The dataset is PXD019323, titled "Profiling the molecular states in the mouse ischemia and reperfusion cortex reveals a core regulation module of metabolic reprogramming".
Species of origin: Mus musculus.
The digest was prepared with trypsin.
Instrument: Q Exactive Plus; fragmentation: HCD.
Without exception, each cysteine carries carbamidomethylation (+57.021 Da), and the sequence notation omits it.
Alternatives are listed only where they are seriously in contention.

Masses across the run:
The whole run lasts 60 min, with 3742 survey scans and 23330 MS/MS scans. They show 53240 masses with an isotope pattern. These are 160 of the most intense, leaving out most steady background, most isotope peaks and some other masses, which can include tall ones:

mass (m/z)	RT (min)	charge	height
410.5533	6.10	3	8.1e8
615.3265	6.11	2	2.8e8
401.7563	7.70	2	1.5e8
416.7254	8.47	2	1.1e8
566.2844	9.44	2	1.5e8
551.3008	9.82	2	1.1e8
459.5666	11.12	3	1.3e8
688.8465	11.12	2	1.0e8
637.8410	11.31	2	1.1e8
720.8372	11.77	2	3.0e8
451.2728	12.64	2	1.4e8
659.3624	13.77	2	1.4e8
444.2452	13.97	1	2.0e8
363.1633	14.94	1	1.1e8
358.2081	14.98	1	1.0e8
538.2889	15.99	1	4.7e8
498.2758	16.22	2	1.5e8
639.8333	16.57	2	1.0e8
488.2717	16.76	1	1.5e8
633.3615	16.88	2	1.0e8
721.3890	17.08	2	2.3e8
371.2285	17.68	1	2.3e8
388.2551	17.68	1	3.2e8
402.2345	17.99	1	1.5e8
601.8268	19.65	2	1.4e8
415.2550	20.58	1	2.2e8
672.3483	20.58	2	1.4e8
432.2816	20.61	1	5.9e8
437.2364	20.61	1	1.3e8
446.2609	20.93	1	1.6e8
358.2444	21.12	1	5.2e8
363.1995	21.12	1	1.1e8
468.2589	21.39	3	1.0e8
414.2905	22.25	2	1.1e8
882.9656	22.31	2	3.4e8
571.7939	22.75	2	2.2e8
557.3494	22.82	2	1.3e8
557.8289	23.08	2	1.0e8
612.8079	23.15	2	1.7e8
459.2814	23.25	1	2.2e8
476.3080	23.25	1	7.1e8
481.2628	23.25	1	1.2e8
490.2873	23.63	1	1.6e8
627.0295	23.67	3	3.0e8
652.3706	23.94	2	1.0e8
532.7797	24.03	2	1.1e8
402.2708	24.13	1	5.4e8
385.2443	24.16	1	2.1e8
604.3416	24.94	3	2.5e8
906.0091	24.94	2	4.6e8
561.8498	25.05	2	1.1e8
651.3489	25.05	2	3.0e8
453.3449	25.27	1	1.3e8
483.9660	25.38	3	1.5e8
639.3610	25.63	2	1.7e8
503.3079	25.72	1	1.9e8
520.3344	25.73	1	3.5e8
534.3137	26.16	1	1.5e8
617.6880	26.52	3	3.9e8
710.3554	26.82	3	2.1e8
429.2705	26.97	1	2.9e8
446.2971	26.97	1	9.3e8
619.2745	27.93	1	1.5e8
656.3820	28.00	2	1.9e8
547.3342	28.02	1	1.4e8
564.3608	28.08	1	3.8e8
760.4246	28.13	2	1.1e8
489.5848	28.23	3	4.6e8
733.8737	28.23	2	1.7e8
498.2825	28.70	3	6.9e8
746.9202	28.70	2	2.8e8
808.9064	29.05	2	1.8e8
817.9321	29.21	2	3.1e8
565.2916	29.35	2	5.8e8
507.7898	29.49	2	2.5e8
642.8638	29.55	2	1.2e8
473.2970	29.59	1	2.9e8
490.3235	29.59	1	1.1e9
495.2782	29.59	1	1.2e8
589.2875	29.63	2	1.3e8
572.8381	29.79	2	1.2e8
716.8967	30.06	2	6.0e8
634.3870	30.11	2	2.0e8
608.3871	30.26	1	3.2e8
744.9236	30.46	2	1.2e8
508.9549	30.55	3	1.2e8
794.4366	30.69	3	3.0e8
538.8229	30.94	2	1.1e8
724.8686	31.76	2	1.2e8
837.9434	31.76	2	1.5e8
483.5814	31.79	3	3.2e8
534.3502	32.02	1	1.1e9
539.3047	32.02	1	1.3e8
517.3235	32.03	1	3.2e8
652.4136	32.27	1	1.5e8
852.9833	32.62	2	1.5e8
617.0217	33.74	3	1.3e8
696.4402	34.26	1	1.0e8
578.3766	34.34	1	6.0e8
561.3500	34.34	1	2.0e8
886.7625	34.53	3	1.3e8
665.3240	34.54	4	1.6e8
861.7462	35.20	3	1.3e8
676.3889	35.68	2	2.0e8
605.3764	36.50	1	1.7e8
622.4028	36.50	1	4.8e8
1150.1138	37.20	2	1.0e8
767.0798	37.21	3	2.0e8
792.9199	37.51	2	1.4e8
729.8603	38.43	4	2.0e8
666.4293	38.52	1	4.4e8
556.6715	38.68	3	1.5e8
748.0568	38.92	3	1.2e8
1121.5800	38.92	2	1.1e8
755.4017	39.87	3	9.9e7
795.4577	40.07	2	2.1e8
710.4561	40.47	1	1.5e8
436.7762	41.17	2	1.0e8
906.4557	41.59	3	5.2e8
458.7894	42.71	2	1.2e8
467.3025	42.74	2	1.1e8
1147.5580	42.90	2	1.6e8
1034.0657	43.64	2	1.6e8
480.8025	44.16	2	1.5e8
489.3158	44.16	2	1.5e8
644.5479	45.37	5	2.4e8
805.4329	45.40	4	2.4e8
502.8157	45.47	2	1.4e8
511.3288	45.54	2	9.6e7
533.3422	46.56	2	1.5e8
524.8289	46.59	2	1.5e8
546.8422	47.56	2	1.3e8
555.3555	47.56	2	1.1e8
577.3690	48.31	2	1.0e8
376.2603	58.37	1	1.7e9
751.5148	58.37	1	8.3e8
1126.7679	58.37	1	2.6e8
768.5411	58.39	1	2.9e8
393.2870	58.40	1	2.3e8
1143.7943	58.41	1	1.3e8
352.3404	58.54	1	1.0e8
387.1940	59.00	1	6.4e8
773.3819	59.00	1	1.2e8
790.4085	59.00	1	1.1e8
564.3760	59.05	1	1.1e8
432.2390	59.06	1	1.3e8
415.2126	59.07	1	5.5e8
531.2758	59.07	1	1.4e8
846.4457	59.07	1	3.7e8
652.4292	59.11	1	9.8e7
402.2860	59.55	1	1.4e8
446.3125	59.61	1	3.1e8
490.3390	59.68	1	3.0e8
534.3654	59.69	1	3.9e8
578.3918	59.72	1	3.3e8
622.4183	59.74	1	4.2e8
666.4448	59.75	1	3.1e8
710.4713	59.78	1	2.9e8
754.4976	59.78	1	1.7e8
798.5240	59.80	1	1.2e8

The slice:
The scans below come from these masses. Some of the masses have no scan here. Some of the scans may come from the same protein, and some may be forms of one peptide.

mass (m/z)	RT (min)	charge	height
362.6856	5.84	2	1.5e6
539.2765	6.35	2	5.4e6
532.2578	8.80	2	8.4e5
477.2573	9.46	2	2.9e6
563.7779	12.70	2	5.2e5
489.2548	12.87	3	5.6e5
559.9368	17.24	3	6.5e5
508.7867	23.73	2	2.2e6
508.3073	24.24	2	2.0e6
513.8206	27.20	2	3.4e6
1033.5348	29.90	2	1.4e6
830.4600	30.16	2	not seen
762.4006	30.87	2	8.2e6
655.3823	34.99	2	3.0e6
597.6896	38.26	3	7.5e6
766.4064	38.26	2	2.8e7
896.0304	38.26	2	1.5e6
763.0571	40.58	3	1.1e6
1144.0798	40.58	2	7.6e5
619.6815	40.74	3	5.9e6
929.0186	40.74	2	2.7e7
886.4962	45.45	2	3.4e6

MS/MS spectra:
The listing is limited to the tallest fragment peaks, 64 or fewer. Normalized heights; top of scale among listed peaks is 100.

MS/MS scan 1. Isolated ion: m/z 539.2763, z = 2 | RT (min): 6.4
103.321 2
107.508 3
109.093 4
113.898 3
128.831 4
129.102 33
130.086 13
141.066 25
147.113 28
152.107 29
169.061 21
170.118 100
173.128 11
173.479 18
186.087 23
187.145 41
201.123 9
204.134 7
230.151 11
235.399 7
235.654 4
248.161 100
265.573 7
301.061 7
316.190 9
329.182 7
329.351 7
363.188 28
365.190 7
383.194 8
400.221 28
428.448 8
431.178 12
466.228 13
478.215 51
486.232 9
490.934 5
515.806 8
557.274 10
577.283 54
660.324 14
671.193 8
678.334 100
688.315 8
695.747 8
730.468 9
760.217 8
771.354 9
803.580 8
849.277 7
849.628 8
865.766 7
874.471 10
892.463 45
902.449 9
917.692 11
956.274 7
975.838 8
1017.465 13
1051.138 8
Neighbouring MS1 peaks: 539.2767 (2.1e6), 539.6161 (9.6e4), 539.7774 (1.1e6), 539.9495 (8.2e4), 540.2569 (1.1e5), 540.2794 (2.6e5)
Sequence: ANK[hydroxyisobutyryl]TVDDTK - good, 90%
From: Calbindin (Calb1, P12658)
Labelled peaks:
  129.102 y1-18
  130.086 y1-17
  147.113 y1
  169.061 b2-17
  173.128 TV-28 internal
  186.087 b2
  201.123 TV internal
  230.151 y2-18
  248.161 y2
  316.190 K[hydroxyisobutyryl]T internal
  329.182 NK[hydroxyisobutyryl] internal
  363.188 y3
  383.194 b3-17
  400.221 b3
  431.178 TVDD internal
  466.228 b8^2
  478.215 y4
  577.283 y5
  660.324 y6-18
  678.334 y6
  892.463 y7

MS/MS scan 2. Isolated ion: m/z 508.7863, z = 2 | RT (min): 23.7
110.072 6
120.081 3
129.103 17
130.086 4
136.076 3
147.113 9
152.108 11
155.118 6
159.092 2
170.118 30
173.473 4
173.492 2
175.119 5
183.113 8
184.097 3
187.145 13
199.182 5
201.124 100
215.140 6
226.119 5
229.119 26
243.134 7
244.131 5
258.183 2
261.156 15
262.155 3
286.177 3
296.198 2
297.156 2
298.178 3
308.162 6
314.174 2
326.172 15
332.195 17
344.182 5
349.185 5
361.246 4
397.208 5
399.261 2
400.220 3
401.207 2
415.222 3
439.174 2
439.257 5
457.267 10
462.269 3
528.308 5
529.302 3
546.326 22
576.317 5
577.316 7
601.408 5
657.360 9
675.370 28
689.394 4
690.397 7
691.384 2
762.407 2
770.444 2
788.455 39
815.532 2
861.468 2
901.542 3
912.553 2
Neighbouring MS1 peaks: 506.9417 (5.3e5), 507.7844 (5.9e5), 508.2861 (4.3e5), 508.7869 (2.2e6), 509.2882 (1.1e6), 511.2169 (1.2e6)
Sequence: DLLEK[hydroxyisobutyryl]ANK - good, 90%
From: Calbindin (Calb1, P12658)
Labelled peaks:
  129.103 y1-18
  130.086 y1-17
  147.113 y1
  201.124 a2
  215.140 LE-28 internal
  229.119 b2
  243.134 LE internal
  244.131 y2-17
  258.183 K[hydroxyisobutyryl]A-28 internal
  261.156 y2
  286.177 K[hydroxyisobutyryl]A internal
  326.172 EK[hydroxyisobutyryl]-18 internal
  332.195 y3
  344.182 EK[hydroxyisobutyryl] internal
  397.208 EK[hydroxyisobutyryl]A-18 internal
  400.220 K[hydroxyisobutyryl]AN internal
  415.222 EK[hydroxyisobutyryl]A internal
  439.257 LEK[hydroxyisobutyryl]-18 internal
  457.267 LEK[hydroxyisobutyryl] internal
  528.308 LEK[hydroxyisobutyryl]A internal
  529.302 y4-17
  546.326 y4
  657.360 y5-18
  675.370 y5
  770.444 y6-18
  788.455 y6
  901.542 y7

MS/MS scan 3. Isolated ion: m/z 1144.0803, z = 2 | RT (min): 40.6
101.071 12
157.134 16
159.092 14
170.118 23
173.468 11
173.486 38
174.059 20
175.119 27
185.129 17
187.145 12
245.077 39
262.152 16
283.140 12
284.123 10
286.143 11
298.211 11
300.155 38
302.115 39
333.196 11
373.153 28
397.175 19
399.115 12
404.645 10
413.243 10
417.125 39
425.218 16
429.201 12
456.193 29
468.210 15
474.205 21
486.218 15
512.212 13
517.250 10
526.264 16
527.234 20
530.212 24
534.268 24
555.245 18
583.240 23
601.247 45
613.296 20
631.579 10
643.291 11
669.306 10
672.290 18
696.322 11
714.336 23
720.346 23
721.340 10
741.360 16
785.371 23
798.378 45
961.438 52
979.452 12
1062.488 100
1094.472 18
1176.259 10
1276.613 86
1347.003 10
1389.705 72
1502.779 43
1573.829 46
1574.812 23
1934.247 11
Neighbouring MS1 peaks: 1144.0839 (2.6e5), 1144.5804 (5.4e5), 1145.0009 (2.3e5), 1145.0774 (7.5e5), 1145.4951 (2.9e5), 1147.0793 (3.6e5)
Sequence: ALDEGDIALLK[hydroxyisobutyryl]TYGQSTYSR - good, 90%
From: 26S proteasome regulatory subunit 7 (Psmc2, P46471)
Labelled peaks:
  101.071 Q immonium
  157.134 a2
  175.119 y1
  185.129 b2
  245.077 DE internal
  262.152 y2
  298.211 IAL internal
  300.155 b3
  413.243 DIAL internal
  417.125 DEGD internal
  425.218 y3
  429.201 b4
  468.210 b5-18
  486.218 b5
  526.264 y4
  583.240 b6-18
  601.247 b6
  613.296 y5
  696.322 b7-18
  714.336 b7
  741.360 y6
  785.371 b8
  798.378 y7
  961.438 y8
  1062.488 y9
  1276.613 y10
  1389.705 y11
  1502.779 y12
  1573.829 y13

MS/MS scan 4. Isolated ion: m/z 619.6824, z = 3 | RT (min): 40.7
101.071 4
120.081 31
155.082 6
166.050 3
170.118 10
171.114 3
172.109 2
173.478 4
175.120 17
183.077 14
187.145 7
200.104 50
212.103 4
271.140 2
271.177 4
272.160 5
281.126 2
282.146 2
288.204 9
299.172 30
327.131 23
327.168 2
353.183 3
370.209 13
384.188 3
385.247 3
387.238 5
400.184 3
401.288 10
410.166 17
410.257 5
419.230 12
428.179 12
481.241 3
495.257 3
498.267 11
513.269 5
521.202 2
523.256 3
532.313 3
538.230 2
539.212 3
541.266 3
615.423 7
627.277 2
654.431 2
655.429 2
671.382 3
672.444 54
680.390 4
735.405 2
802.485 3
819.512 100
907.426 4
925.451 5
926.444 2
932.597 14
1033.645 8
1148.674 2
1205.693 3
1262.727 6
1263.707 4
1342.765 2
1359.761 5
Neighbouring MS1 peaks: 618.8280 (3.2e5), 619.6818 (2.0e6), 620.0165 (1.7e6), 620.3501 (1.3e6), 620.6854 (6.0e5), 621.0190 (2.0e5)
Sequence: AQVAQPGGDTIFGK[hydroxyisobutyryl]IIR - good, 90%
From: Adenosine 5'-monophosphoramidase HINT1 (Hint1, P70349)
Labelled peaks:
  101.071 Q immonium
  120.081 F immonium
  155.082 PG internal
  171.114 VA internal
  172.109 a2
  175.120 y1
  183.077 b2-17
  200.104 b2
  212.103 PGG internal
  271.177 a3
  272.160 GK[hydroxyisobutyryl] internal
  282.146 b3-17
  288.204 y2
  299.172 b3
  327.131 PGGD internal
  353.183 b4-17
  370.209 b4
  385.247 GK[hydroxyisobutyryl]I internal
  401.288 y3
  410.257 y6^2
  419.230 FGK[hydroxyisobutyryl] internal
  428.179 PGGDT internal
  481.241 b5-17
  498.267 b5
  532.313 IFGK[hydroxyisobutyryl] internal
  541.266 PGGDTI internal
  615.423 y4
  671.382 y12-18^2
  672.444 y5
  680.390 y12^2
  735.405 y13-18^2
  802.485 y6-17
  819.512 y6
  907.426 b10-18
  925.451 b10
  932.597 y7
  1033.645 y8
  1148.674 y9
  1205.693 y10
  1262.727 y11
  1359.761 y12

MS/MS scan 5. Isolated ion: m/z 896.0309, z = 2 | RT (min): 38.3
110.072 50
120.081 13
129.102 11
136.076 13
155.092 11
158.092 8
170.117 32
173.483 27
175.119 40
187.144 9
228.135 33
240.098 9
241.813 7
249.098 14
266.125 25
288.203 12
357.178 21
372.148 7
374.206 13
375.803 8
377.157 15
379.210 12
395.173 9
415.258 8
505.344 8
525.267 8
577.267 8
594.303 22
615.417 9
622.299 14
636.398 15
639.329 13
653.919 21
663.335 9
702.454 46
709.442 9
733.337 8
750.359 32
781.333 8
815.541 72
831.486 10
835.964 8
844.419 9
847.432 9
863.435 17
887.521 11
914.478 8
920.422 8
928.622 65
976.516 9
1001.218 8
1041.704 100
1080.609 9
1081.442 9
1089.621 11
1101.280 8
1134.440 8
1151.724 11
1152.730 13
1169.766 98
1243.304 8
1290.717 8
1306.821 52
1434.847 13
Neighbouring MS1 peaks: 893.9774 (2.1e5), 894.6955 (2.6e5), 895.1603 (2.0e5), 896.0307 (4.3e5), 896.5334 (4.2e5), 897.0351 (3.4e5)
Sequence: LNEQHQLILSK[hydroxyisobutyryl]LLR - good, 90%
From: Stromal membrane-associated protein 1 (Smap1, Q91VZ6)
Labelled peaks:
  110.072 H immonium
  158.092 y1-17
  175.119 y1
  228.135 b2
  266.125 QH internal
  288.203 y2
  357.178 b3
  379.210 HQL internal
  415.258 LSK[hydroxyisobutyryl] internal
  594.303 a5
  615.417 y4
  622.299 b5
  653.919 y10^2
  702.454 y5
  709.442 y11-17^2
  733.337 b6-17
  750.359 b6
  815.541 y6
  863.435 b7
  887.521 precursor-17^2
  928.622 y7
  976.516 b8
  1041.704 y8
  1089.621 b9
  1152.730 y9-17
  1169.766 y9
  1306.821 y10

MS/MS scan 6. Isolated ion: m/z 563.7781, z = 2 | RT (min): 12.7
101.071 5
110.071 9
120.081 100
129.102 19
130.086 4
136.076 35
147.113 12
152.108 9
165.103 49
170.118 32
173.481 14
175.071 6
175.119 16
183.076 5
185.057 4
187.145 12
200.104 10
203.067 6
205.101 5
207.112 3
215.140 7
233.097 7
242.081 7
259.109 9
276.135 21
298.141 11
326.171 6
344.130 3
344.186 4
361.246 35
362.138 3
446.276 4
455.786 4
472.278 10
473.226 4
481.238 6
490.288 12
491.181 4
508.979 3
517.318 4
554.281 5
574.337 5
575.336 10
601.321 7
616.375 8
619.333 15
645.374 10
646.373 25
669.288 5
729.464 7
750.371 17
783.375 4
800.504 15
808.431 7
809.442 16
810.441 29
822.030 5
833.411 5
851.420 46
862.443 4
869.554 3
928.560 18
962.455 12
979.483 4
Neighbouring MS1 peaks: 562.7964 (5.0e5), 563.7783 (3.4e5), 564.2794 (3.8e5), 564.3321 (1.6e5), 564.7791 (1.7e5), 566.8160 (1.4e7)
Sequence: FQTMEEK[hydroxyisobutyryl]K - good, 90%
From: Large ribosomal subunit protein uL3 (Rpl3, P27659)
Labelled peaks:
  101.071 Q immonium
  120.081 F immonium
  129.102 y1-18
  130.086 y1-17
  147.113 y1
  259.109 b2-17
  276.135 b2
  344.130 TME-18 internal
  361.246 y2
  362.138 TME internal
  472.278 y3-18
  473.226 EEK[hydroxyisobutyryl] internal
  481.238 y7-18^2
  490.288 y3
  491.181 TMEE internal
  601.321 y4-18
  619.333 y4
  750.371 y5
  833.411 y6-18
  851.420 y6
  962.455 y7-17
  979.483 y7

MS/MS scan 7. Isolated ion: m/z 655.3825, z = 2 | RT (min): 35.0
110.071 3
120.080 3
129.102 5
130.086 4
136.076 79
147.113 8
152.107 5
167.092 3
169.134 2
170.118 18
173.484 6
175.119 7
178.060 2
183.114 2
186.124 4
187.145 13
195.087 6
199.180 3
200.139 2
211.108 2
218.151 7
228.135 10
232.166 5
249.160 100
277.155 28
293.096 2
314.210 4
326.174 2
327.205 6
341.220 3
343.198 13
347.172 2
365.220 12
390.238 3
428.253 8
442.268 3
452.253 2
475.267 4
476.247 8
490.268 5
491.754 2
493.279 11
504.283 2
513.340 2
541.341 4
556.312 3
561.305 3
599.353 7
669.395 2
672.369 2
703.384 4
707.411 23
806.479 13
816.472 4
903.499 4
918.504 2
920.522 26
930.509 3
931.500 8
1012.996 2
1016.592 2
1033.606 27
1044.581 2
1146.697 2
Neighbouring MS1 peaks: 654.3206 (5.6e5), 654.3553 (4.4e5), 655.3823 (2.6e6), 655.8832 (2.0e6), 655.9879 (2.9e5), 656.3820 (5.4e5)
Sequence: YIINVK[hydroxyisobutyryl]QFAK - good, 90%
From: 26S proteasome regulatory subunit 7 (Psmc2, P46471)
Labelled peaks:
  120.080 F immonium
  129.102 y1-18
  130.086 y1-17
  136.076 Y immonium
  147.113 y1
  200.139 y2-18
  218.151 y2
  228.135 IN internal
  249.160 a2
  277.155 b2
  314.210 VK[hydroxyisobutyryl] internal
  327.205 INV internal
  341.220 IIN internal
  343.198 K[hydroxyisobutyryl]Q internal
  347.172 QFA internal
  365.220 y3
  390.238 b3
  428.253 NVK[hydroxyisobutyryl] internal
  442.268 VK[hydroxyisobutyryl]Q internal
  452.253 y7-17^2
  475.267 y4-18
  476.247 y4-17
  490.268 K[hydroxyisobutyryl]QF internal
  493.279 y4
  504.283 b4
  556.312 NVK[hydroxyisobutyryl]Q internal
  561.305 K[hydroxyisobutyryl]QFA internal
  707.411 y5
  806.479 y6
  903.499 y7-17
  920.522 y7
  1033.606 y8
  1146.697 y9

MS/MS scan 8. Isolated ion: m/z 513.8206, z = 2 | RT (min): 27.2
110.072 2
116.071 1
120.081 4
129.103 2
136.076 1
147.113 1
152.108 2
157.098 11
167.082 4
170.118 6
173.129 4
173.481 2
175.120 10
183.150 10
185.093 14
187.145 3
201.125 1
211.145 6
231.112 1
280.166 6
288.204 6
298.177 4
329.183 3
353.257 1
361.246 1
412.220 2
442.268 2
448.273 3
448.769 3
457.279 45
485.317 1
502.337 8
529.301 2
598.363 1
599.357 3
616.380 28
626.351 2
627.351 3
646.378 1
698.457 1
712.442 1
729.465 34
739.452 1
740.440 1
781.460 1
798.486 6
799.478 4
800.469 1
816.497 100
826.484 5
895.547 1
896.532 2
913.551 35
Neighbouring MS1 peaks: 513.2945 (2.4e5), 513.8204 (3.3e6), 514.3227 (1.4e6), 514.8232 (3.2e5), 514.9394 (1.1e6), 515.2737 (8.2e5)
Sequence: LPSLNK[hydroxyisobutyryl]LR - good, 90%
From: Acidic leucine-rich nuclear phosphoprotein 32 family member E (Anp32e, P97822)
Labelled peaks:
  157.098 PS-28 internal
  167.082 PS-18 internal
  173.129 SL-28 internal
  175.120 y1
  183.150 a2
  185.093 PS internal
  201.125 SL internal
  211.145 b2
  280.166 b3-18
  288.204 y2
  298.177 b3
  329.183 NK[hydroxyisobutyryl] internal
  412.220 PSLN internal
  442.268 LNK[hydroxyisobutyryl] internal
  448.273 y7-18^2
  448.769 y7-17^2
  457.279 y7^2
  502.337 y3
  529.301 SLNK[hydroxyisobutyryl] internal
  599.357 y4-17
  616.380 y4
  626.351 PSLNK[hydroxyisobutyryl] internal
  712.442 y5-17
  729.465 y5
  798.486 y6-18
  799.478 y6-17
  816.497 y6
  895.547 y7-18
  913.551 y7

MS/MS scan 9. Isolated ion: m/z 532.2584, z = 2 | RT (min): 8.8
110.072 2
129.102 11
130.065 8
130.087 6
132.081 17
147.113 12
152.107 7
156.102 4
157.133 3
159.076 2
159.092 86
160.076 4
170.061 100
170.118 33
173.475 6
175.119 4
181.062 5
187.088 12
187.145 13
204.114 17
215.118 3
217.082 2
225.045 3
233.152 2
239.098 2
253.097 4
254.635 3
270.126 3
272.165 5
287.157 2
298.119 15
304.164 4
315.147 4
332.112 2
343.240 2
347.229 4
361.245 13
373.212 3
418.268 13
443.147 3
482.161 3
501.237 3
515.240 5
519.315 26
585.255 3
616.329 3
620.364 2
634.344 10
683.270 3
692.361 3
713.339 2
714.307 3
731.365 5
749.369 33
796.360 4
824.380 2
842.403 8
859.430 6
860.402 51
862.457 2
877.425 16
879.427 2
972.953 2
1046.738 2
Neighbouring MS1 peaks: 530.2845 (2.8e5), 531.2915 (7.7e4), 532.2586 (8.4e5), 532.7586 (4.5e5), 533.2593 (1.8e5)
Sequence: WQDDTGK[hydroxyisobutyryl]K - good, 90%
From: Large ribosomal subunit protein uL3 (Rpl3, P27659)
Labelled peaks:
  129.102 y1-18
  130.087 y1-17
  147.113 y1
  159.076 TG internal
  159.092 W immonium
  217.082 DT internal
  298.119 b2-17
  315.147 b2
  332.112 DDT internal
  361.245 y2
  373.212 TGK[hydroxyisobutyryl] internal
  418.268 y3
  519.315 y4
  616.329 y5-18
  634.344 y5
  731.365 y6-18
  749.369 y6
  860.402 y7-17
  877.425 y7

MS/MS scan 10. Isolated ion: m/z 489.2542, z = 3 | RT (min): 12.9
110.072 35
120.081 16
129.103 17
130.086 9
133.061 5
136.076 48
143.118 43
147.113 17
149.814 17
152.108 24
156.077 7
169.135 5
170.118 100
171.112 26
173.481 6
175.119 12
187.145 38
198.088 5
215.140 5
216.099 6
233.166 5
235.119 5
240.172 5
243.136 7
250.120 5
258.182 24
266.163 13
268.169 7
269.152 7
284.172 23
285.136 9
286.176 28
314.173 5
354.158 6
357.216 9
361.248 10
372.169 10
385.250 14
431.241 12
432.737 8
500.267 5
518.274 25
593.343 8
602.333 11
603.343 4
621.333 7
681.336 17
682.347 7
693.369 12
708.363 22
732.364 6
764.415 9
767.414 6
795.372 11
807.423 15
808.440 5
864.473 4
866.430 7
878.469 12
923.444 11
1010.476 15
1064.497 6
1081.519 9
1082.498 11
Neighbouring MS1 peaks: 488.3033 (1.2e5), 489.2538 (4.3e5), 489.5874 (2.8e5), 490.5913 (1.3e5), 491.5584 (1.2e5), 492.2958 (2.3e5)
Sequence: VAK[hydroxyisobutyryl]ASGANYSFHK - good, 90%
From: Drebrin-like protein (Dbnl, Q62418)
Labelled peaks:
  110.072 H immonium
  120.081 F immonium
  129.103 y1-18
  130.086 y1-17
  136.076 Y immonium
  143.118 a2
  147.113 y1
  171.112 b2
  198.088 ASG-18 internal
  216.099 ASG internal
  266.163 y2-18
  284.172 y2
  354.158 SFH-18 internal
  357.216 AK[hydroxyisobutyryl]A internal
  372.169 SFH internal
  385.250 b3
  431.241 y3
  500.267 y4-18
  518.274 y4
  681.336 y5
  767.414 b8-18
  795.372 y6
  866.430 y7
  923.444 y8
  1010.476 y9
  1064.497 y10-17
  1081.519 y10

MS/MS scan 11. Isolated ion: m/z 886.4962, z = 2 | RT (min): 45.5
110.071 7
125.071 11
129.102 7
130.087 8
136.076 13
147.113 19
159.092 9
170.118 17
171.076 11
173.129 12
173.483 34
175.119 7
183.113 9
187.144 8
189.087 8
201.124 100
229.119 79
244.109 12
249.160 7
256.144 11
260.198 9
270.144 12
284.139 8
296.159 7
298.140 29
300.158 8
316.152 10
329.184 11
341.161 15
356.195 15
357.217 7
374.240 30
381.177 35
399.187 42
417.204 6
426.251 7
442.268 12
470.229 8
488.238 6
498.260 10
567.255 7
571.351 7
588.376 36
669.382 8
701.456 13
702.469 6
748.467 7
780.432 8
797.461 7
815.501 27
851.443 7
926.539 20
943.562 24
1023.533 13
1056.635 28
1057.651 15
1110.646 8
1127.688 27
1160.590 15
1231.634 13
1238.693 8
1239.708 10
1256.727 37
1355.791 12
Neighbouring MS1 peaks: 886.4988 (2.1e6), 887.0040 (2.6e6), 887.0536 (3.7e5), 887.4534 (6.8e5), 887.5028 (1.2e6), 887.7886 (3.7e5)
Sequence: DLSTVEALQNLK[hydroxyisobutyryl]NLK - good, 90%
From: Acidic leucine-rich nuclear phosphoprotein 32 family member E (Anp32e, P97822)
Labelled peaks:
  129.102 y1-18
  130.087 y1-17
  147.113 y1
  171.076 ST-18 internal
  189.087 ST internal
  201.124 a2
  229.119 b2
  260.198 y2
  298.140 b3-18
  300.158 VEA internal
  316.152 b3
  329.184 K[hydroxyisobutyryl]N internal
  356.195 LQN internal
  357.217 y3-17
  374.240 y3
  399.187 b4-18
  417.204 b4
  442.268 NLK[hydroxyisobutyryl] internal
  498.260 b5-18
  571.351 y4-17
  588.376 y4
  701.456 y5
  815.501 y6
  926.539 y7-17
  943.562 y7
  1056.635 y8
  1110.646 y9-17
  1127.688 y9
  1239.708 y10-17
  1256.727 y10
  1355.791 y11

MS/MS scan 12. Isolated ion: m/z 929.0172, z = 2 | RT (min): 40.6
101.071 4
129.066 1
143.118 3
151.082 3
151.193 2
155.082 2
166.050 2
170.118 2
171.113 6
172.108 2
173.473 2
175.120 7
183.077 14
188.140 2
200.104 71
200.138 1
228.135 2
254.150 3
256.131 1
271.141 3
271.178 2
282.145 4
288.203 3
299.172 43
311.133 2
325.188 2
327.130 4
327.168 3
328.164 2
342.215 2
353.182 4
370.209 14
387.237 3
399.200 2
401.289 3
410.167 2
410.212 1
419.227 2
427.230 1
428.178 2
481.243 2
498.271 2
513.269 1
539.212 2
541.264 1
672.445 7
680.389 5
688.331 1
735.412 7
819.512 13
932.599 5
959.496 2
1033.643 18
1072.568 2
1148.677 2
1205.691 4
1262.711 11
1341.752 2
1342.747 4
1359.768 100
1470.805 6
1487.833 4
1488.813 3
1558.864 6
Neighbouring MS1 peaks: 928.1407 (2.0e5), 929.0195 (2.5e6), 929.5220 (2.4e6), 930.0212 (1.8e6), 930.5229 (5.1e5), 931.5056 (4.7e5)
Same neutral mass as scan 4, in a different charge state and at about the same time. Shared peaks include that scan's y6, y7, y8, y9, y10, y11, y12 and y12^2.
Sequence: AQVAQPGGDTIFGK[hydroxyisobutyryl]IIR - good, 90%
From: Adenosine 5'-monophosphoramidase HINT1 (Hint1, P70349)
Labelled peaks:
  101.071 Q immonium
  143.118 VA-28 internal
  155.082 PG internal
  171.113 VA internal
  172.108 a2
  175.120 y1
  183.077 b2-17
  200.104 b2
  200.138 QV-28 internal
  228.135 QV internal
  271.178 a3
  282.145 b3-17
  288.203 y2
  299.172 b3
  327.130 PGGD internal
  342.215 a4
  353.182 b4-17
  370.209 b4
  401.289 y3
  419.227 FGK[hydroxyisobutyryl] internal
  427.230 QVAQ internal
  428.178 PGGDT internal
  481.243 b5-17
  498.271 b5
  541.264 PGGDTI internal
  672.445 y5
  680.389 y12^2
  735.412 y13-18^2
  819.512 y6
  932.599 y7
  1033.643 y8
  1148.677 y9
  1205.691 y10
  1262.711 y11
  1341.752 y12-18
  1342.747 y12-17
  1359.768 y12
  1470.805 y13-17
  1487.833 y13
  1558.864 y14

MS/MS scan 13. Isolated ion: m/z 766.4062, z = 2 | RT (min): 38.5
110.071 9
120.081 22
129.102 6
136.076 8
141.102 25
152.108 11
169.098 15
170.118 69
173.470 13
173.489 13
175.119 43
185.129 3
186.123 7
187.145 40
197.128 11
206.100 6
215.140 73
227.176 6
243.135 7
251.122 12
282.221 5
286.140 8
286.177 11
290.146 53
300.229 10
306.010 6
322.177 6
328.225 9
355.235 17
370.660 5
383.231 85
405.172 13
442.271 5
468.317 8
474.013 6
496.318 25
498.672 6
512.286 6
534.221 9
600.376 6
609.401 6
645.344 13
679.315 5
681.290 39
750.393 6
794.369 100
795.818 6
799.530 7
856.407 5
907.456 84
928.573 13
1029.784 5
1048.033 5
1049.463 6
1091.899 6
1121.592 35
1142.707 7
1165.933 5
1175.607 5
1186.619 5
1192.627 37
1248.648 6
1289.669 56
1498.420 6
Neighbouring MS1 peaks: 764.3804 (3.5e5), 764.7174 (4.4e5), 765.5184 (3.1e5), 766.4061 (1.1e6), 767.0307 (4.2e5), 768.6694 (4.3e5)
Sequence: EIPAK[hydroxyisobutyryl]IIFEDDR - good, 90%
From: Adenosine 5'-monophosphoramidase HINT1 (Hint1, P70349)
Labelled peaks:
  120.081 F immonium
  141.102 PA-28 internal
  169.098 PA internal
  175.119 y1
  215.140 a2
  227.176 II internal
  243.135 b2
  286.177 AK[hydroxyisobutyryl] internal
  290.146 y2
  300.229 K[hydroxyisobutyryl]I-28 internal
  322.177 b3-18
  328.225 K[hydroxyisobutyryl]I internal
  383.231 PAK[hydroxyisobutyryl] internal
  405.172 y3
  496.318 IPAK[hydroxyisobutyryl] internal
  534.221 y4
  609.401 PAK[hydroxyisobutyryl]II internal
  645.344 y10^2
  681.290 y5
  794.369 y6
  907.456 y7
  1121.592 y8
  1175.607 y9-17
  1192.627 y9
  1289.669 y10

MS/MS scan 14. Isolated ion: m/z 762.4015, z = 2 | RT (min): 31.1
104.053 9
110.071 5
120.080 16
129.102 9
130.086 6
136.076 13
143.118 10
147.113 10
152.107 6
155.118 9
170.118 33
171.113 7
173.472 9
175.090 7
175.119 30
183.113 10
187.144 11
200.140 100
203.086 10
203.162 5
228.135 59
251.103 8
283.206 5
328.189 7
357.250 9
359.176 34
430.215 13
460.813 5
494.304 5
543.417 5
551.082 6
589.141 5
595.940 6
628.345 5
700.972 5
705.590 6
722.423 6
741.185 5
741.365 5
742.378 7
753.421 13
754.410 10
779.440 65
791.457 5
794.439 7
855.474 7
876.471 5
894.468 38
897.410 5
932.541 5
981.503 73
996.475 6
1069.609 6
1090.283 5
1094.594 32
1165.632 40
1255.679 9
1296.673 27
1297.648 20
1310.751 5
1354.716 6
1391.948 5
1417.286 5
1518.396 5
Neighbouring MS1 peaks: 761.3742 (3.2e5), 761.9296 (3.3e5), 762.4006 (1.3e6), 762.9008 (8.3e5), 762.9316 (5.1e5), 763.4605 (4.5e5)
Sequence: NIMALSDGGK[hydroxyisobutyryl]LYR - good, 90%
From: Calbindin (Calb1, P12658)
Labelled peaks:
  104.053 M immonium
  136.076 Y immonium
  175.090 MA-28 internal
  175.119 y1
  200.140 a2
  203.086 MA internal
  228.135 b2
  359.176 b3
  430.215 b4
  722.423 y5
  779.440 y6
  876.471 y7-18
  894.468 y7
  981.503 y8
  1094.594 y9
  1165.632 y10
  1296.673 y11

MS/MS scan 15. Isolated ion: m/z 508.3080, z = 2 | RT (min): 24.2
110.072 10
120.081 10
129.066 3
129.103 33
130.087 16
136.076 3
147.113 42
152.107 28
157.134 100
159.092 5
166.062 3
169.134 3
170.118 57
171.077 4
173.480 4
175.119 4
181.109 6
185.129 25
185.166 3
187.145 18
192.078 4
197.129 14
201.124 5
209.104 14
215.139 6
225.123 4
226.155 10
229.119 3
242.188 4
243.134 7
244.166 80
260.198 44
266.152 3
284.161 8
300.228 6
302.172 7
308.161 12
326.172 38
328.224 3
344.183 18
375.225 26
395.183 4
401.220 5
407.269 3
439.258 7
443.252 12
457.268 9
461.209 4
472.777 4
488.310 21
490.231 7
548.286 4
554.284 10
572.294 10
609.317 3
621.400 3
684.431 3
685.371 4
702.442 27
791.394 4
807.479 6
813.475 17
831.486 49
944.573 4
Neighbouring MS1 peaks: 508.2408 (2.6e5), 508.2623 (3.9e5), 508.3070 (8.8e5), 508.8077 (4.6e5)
Sequence: ALEK[hydroxyisobutyryl]IDLK - good, 90%
From: Large ribosomal subunit protein uL3 (Rpl3, P27659)
Labelled peaks:
  129.103 y1-18
  130.087 y1-17
  147.113 y1
  157.134 a2
  185.129 b2
  201.124 ID-28 internal
  215.139 LE-28 internal
  225.123 LE-18 internal
  229.119 ID internal
  242.188 y2-18
  243.134 LE internal
  260.198 y2
  300.228 K[hydroxyisobutyryl]I-28 internal
  326.172 EK[hydroxyisobutyryl]-18 internal
  328.224 K[hydroxyisobutyryl]I internal
  344.183 EK[hydroxyisobutyryl] internal
  375.225 y3
  439.258 LEK[hydroxyisobutyryl]-18 internal
  443.252 K[hydroxyisobutyryl]ID internal
  457.268 LEK[hydroxyisobutyryl] internal
  488.310 y4
  572.294 EK[hydroxyisobutyryl]ID internal
  684.431 y5-18
  702.442 y5
  813.475 y6-18
  831.486 y6
  944.573 y7

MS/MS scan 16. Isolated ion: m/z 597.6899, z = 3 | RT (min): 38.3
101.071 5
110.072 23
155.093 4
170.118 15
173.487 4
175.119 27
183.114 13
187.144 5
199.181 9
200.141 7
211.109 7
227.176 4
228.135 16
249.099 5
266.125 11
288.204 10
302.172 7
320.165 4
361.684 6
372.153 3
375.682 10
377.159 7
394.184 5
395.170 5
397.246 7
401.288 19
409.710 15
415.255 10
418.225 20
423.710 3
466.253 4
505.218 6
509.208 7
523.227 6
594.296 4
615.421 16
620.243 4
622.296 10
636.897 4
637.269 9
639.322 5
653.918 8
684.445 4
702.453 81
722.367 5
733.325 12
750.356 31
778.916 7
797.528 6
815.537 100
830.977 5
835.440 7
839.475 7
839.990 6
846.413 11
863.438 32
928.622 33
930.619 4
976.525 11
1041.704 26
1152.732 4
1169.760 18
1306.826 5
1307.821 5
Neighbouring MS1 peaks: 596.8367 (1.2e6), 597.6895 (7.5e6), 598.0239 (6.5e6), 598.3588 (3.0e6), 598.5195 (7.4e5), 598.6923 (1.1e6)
The same neutral mass as scan 5, in a different charge state and at about the same time. Recurring here: scan 5's y4, y5, y6, y7, y8, y9, y10 and y10^2.
Sequence: LNEQHQLILSK[hydroxyisobutyryl]LLR - good, 90%
From: Stromal membrane-associated protein 1 (Smap1, Q91VZ6)
Labelled peaks:
  101.071 Q immonium
  110.072 H immonium
  175.119 y1
  199.181 LI-28 internal
  200.141 a2
  211.109 b2-17
  227.176 LI internal
  228.135 b2
  266.125 QH internal
  288.204 y2
  302.172 SK[hydroxyisobutyryl] internal
  372.153 NEQ internal
  375.682 b6^2
  377.159 EQH-18 internal
  394.184 QHQ internal
  395.170 EQH internal
  397.246 LSK[hydroxyisobutyryl]-18 internal
  401.288 y3
  415.255 LSK[hydroxyisobutyryl] internal
  423.710 b7-17^2
  509.208 NEQH internal
  523.227 EQHQ internal
  615.421 y4
  622.296 b5
  653.918 y10^2
  684.445 y5-18
  702.453 y5
  733.325 b6-17
  750.356 b6
  797.528 y6-18
  815.537 y6
  830.977 y13-17^2
  835.440 a7
  846.413 b7-17
  863.438 b7
  928.622 y7
  976.525 b8
  1041.704 y8
  1152.732 y9-17
  1169.760 y9
  1306.826 y10
  1307.821 y10+i

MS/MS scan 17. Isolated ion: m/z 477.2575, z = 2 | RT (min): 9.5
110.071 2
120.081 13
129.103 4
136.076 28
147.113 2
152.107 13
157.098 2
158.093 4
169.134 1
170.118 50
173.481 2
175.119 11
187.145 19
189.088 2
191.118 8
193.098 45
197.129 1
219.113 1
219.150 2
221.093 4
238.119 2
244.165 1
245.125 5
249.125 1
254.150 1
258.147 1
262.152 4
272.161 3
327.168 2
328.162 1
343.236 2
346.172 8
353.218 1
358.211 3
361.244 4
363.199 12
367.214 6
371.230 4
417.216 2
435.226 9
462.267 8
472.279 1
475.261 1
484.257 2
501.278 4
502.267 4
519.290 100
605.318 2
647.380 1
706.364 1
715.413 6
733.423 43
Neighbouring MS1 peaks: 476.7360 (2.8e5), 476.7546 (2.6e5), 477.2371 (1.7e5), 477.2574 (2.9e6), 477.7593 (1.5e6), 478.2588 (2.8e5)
Sequence: GYK[hydroxyisobutyryl]GVTSR - good, 90%
From: Large ribosomal subunit protein uL3 (Rpl3, P27659)
Labelled peaks:
  129.103 GV-28 internal
  136.076 Y immonium
  157.098 GV internal
  158.093 y1-17
  175.119 y1
  189.088 TS internal
  193.098 a2
  221.093 b2
  244.165 K[hydroxyisobutyryl]G-28 internal
  245.125 y2-17
  258.147 GVT internal
  262.152 y2
  272.161 K[hydroxyisobutyryl]G internal
  346.172 y3-17
  358.211 y6-18^2
  363.199 y3
  367.214 y6^2
  371.230 K[hydroxyisobutyryl]GV internal
  417.216 b3-18
  435.226 b3
  462.267 y4
  472.279 K[hydroxyisobutyryl]GVT internal
  501.278 y5-18
  502.267 y5-17
  519.290 y5
  715.413 y6-18
  733.423 y6

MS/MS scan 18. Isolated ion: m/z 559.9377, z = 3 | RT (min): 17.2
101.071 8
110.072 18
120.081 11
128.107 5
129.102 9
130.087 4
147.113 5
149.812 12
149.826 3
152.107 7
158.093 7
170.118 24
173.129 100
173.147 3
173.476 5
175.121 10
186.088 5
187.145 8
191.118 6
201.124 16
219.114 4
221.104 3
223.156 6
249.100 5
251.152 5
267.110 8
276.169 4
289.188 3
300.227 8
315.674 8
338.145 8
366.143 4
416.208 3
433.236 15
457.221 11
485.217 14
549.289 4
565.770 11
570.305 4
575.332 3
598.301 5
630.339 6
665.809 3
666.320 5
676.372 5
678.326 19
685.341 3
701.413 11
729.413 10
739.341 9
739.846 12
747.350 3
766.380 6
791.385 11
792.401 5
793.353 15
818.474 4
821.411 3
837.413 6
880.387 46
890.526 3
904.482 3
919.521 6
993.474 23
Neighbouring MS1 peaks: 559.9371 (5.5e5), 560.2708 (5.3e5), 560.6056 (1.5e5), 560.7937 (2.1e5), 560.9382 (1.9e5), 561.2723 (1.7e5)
Sequence: TVFAEHISDECK[hydroxyisobutyryl]R - good, 90%
From: Large ribosomal subunit protein uL3 (Rpl3, P27659)
Labelled peaks:
  110.072 H immonium
  120.081 F immonium
  158.093 y1-17
  173.129 a2
  175.121 y1
  191.118 FA-28 internal
  201.124 b2
  219.114 FA internal
  223.156 HI-28 internal
  249.100 EH-18 internal
  251.152 HI internal
  267.110 EH internal
  338.145 AEH internal
  485.217 FAEH internal
  549.289 y3
  565.770 y8^2
  665.809 y10^2
  678.326 y4
  685.341 b6
  739.341 y11^2
  739.846 y11^2+i
  793.353 y5
  880.387 y6
  993.474 y7

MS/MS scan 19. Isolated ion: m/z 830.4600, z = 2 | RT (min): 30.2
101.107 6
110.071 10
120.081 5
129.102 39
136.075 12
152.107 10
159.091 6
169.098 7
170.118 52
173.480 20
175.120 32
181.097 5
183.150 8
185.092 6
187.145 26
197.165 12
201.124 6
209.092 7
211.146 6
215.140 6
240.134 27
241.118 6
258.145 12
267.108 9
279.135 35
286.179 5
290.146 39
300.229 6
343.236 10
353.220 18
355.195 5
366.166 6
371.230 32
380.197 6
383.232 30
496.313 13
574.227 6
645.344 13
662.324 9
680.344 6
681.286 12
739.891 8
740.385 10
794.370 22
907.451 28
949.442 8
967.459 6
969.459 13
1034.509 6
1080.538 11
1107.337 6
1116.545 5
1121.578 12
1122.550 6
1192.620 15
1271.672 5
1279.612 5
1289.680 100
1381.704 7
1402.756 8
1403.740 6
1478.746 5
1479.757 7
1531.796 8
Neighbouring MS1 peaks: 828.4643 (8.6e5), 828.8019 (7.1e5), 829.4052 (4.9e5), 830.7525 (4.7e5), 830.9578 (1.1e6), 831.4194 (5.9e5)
Relative to scan 13, the neutral mass is about 128.11 Da heavier. Shared peaks include scan 13's y2, y5, y6, y7, y8, y9, y10 and y10^2.
Sequence: KEIPAK[hydroxyisobutyryl]IIFEDDR - good, 90%
From: Adenosine 5'-monophosphoramidase HINT1 (Hint1, P70349)
Labelled peaks:
  101.107 a1
  120.081 F immonium
  169.098 PA internal
  175.120 y1
  183.150 IP-28 internal
  211.146 IP internal
  240.134 b2-18
  241.118 b2-17
  258.145 b2
  286.179 AK[hydroxyisobutyryl] internal
  290.146 y2
  343.236 a3
  353.220 b3-18
  371.230 b3
  383.232 PAK[hydroxyisobutyryl] internal
  496.313 IPAK[hydroxyisobutyryl] internal
  645.344 y10^2
  681.286 y5
  794.370 y6
  907.451 y7
  1121.578 y8
  1192.620 y9
  1271.672 y10-18
  1289.680 y10
  1402.756 y11
  1531.796 y12

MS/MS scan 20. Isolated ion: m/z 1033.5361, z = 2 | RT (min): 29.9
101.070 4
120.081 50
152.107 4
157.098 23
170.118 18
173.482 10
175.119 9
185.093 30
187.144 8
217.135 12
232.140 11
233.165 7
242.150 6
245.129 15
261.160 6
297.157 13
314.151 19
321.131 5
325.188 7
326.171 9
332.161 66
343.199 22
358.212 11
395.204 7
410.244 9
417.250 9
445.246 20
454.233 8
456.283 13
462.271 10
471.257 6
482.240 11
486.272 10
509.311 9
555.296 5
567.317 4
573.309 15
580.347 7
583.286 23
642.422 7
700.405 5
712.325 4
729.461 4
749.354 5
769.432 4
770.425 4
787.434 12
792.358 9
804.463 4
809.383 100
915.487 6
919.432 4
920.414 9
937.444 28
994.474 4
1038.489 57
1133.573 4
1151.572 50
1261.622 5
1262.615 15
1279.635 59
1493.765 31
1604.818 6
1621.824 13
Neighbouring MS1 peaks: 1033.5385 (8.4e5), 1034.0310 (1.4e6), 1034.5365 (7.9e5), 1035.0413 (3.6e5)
Sequence: SPFLQK[hydroxyisobutyryl]QLTQPETSYGR - good, 90%
From: Drebrin-like protein (Dbnl, Q62418)
Labelled peaks:
  101.070 Q immonium
  120.081 F immonium
  157.098 a2
  175.119 y1
  185.093 b2
  217.135 PF-28 internal
  232.140 y2
  233.165 FL-28 internal
  242.150 LQ internal
  245.129 PF internal
  261.160 FL internal
  314.151 b3-18
  332.161 b3
  343.199 QK[hydroxyisobutyryl] internal
  358.212 PFL internal
  395.204 y3
  417.250 a4
  445.246 b4
  456.283 LQK[hydroxyisobutyryl] internal
  471.257 QK[hydroxyisobutyryl]Q internal
  482.240 y4
  486.272 PFLQ internal
  555.296 b5-18
  573.309 b5
  583.286 y5
  700.405 PFLQK[hydroxyisobutyryl] internal
  712.325 y6
  769.432 b6-18
  787.434 b6
  792.358 y7-17
  809.383 y7
  915.487 b7
  919.432 y8-18
  920.414 y8-17
  937.444 y8
  1038.489 y9
  1133.573 y10-18
  1151.572 y10
  1261.622 y11-18
  1262.615 y11-17
  1279.635 y11
  1493.765 y12
  1621.824 y13

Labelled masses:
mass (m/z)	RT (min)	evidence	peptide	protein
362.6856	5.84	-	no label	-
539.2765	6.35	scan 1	ANK[hydroxyisobutyryl]TVDDTK	Calb1
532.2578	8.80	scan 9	WQDDTGK[hydroxyisobutyryl]K	Rpl3
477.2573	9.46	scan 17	GYK[hydroxyisobutyryl]GVTSR	Rpl3
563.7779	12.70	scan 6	FQTMEEK[hydroxyisobutyryl]K	Rpl3
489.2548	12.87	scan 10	VAK[hydroxyisobutyryl]ASGANYSFHK	Dbnl
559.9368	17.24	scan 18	TVFAEHISDECK[hydroxyisobutyryl]R	Rpl3
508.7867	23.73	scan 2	DLLEK[hydroxyisobutyryl]ANK	Calb1
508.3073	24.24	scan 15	ALEK[hydroxyisobutyryl]IDLK	Rpl3
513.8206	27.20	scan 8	LPSLNK[hydroxyisobutyryl]LR	Anp32e
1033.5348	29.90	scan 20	SPFLQK[hydroxyisobutyryl]QLTQPETSYGR	Dbnl
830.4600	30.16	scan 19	KEIPAK[hydroxyisobutyryl]IIFEDDR	Hint1
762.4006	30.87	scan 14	NIMALSDGGK[hydroxyisobutyryl]LYR	Calb1
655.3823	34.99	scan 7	YIINVK[hydroxyisobutyryl]QFAK	Psmc2
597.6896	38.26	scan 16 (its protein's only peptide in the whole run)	LNEQHQLILSK[hydroxyisobutyryl]LLR	Smap1 (rests on one peptide)
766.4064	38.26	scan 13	EIPAK[hydroxyisobutyryl]IIFEDDR	Hint1
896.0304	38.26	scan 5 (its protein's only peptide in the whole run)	LNEQHQLILSK[hydroxyisobutyryl]LLR	Smap1 (rests on one peptide)
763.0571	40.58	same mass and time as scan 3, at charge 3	ALDEGDIALLK[hydroxyisobutyryl]TYGQSTYSR	Psmc2
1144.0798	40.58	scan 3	ALDEGDIALLK[hydroxyisobutyryl]TYGQSTYSR	Psmc2
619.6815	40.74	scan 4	AQVAQPGGDTIFGK[hydroxyisobutyryl]IIR	Hint1
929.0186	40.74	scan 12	AQVAQPGGDTIFGK[hydroxyisobutyryl]IIR	Hint1
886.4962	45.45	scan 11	DLSTVEALQNLK[hydroxyisobutyryl]NLK	Anp32e

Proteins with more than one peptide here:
- Scans 1, 2 and 14: 3 peptides of Calbindin (Calb1, P12658). These scans cover residues 129-142 and 237-249 of its 261 residues.
- Scans 3 and 7: 2 peptides of 26S proteasome regulatory subunit 7 (Psmc2, P46471). These scans cover residues 24-43 and 111-120 of its 433 residues.
- Scans 4, 12, 13 and 19: 3 peptides of Adenosine 5'-monophosphoramidase HINT1 (Hint1, P70349). These scans cover residues 8-37 of its 126 residues.
- Scans 6, 9, 15, 17 and 18: 5 peptides of Large ribosomal subunit protein uL3 (Rpl3, P27659). These scans cover residues 104-116, 137-144, 227-234, 359-366 and 379-386 of its 403 residues.
- Scans 8 and 11: 2 peptides of Acidic leucine-rich nuclear phosphoprotein 32 family member E (Anp32e, P97822). These scans cover residues 60-67 and 102-116 of its 260 residues.
- Scans 10 and 20: 2 peptides of Drebrin-like protein (Dbnl, Q62418). These scans cover residues 132-144 and 291-307 of its 436 residues.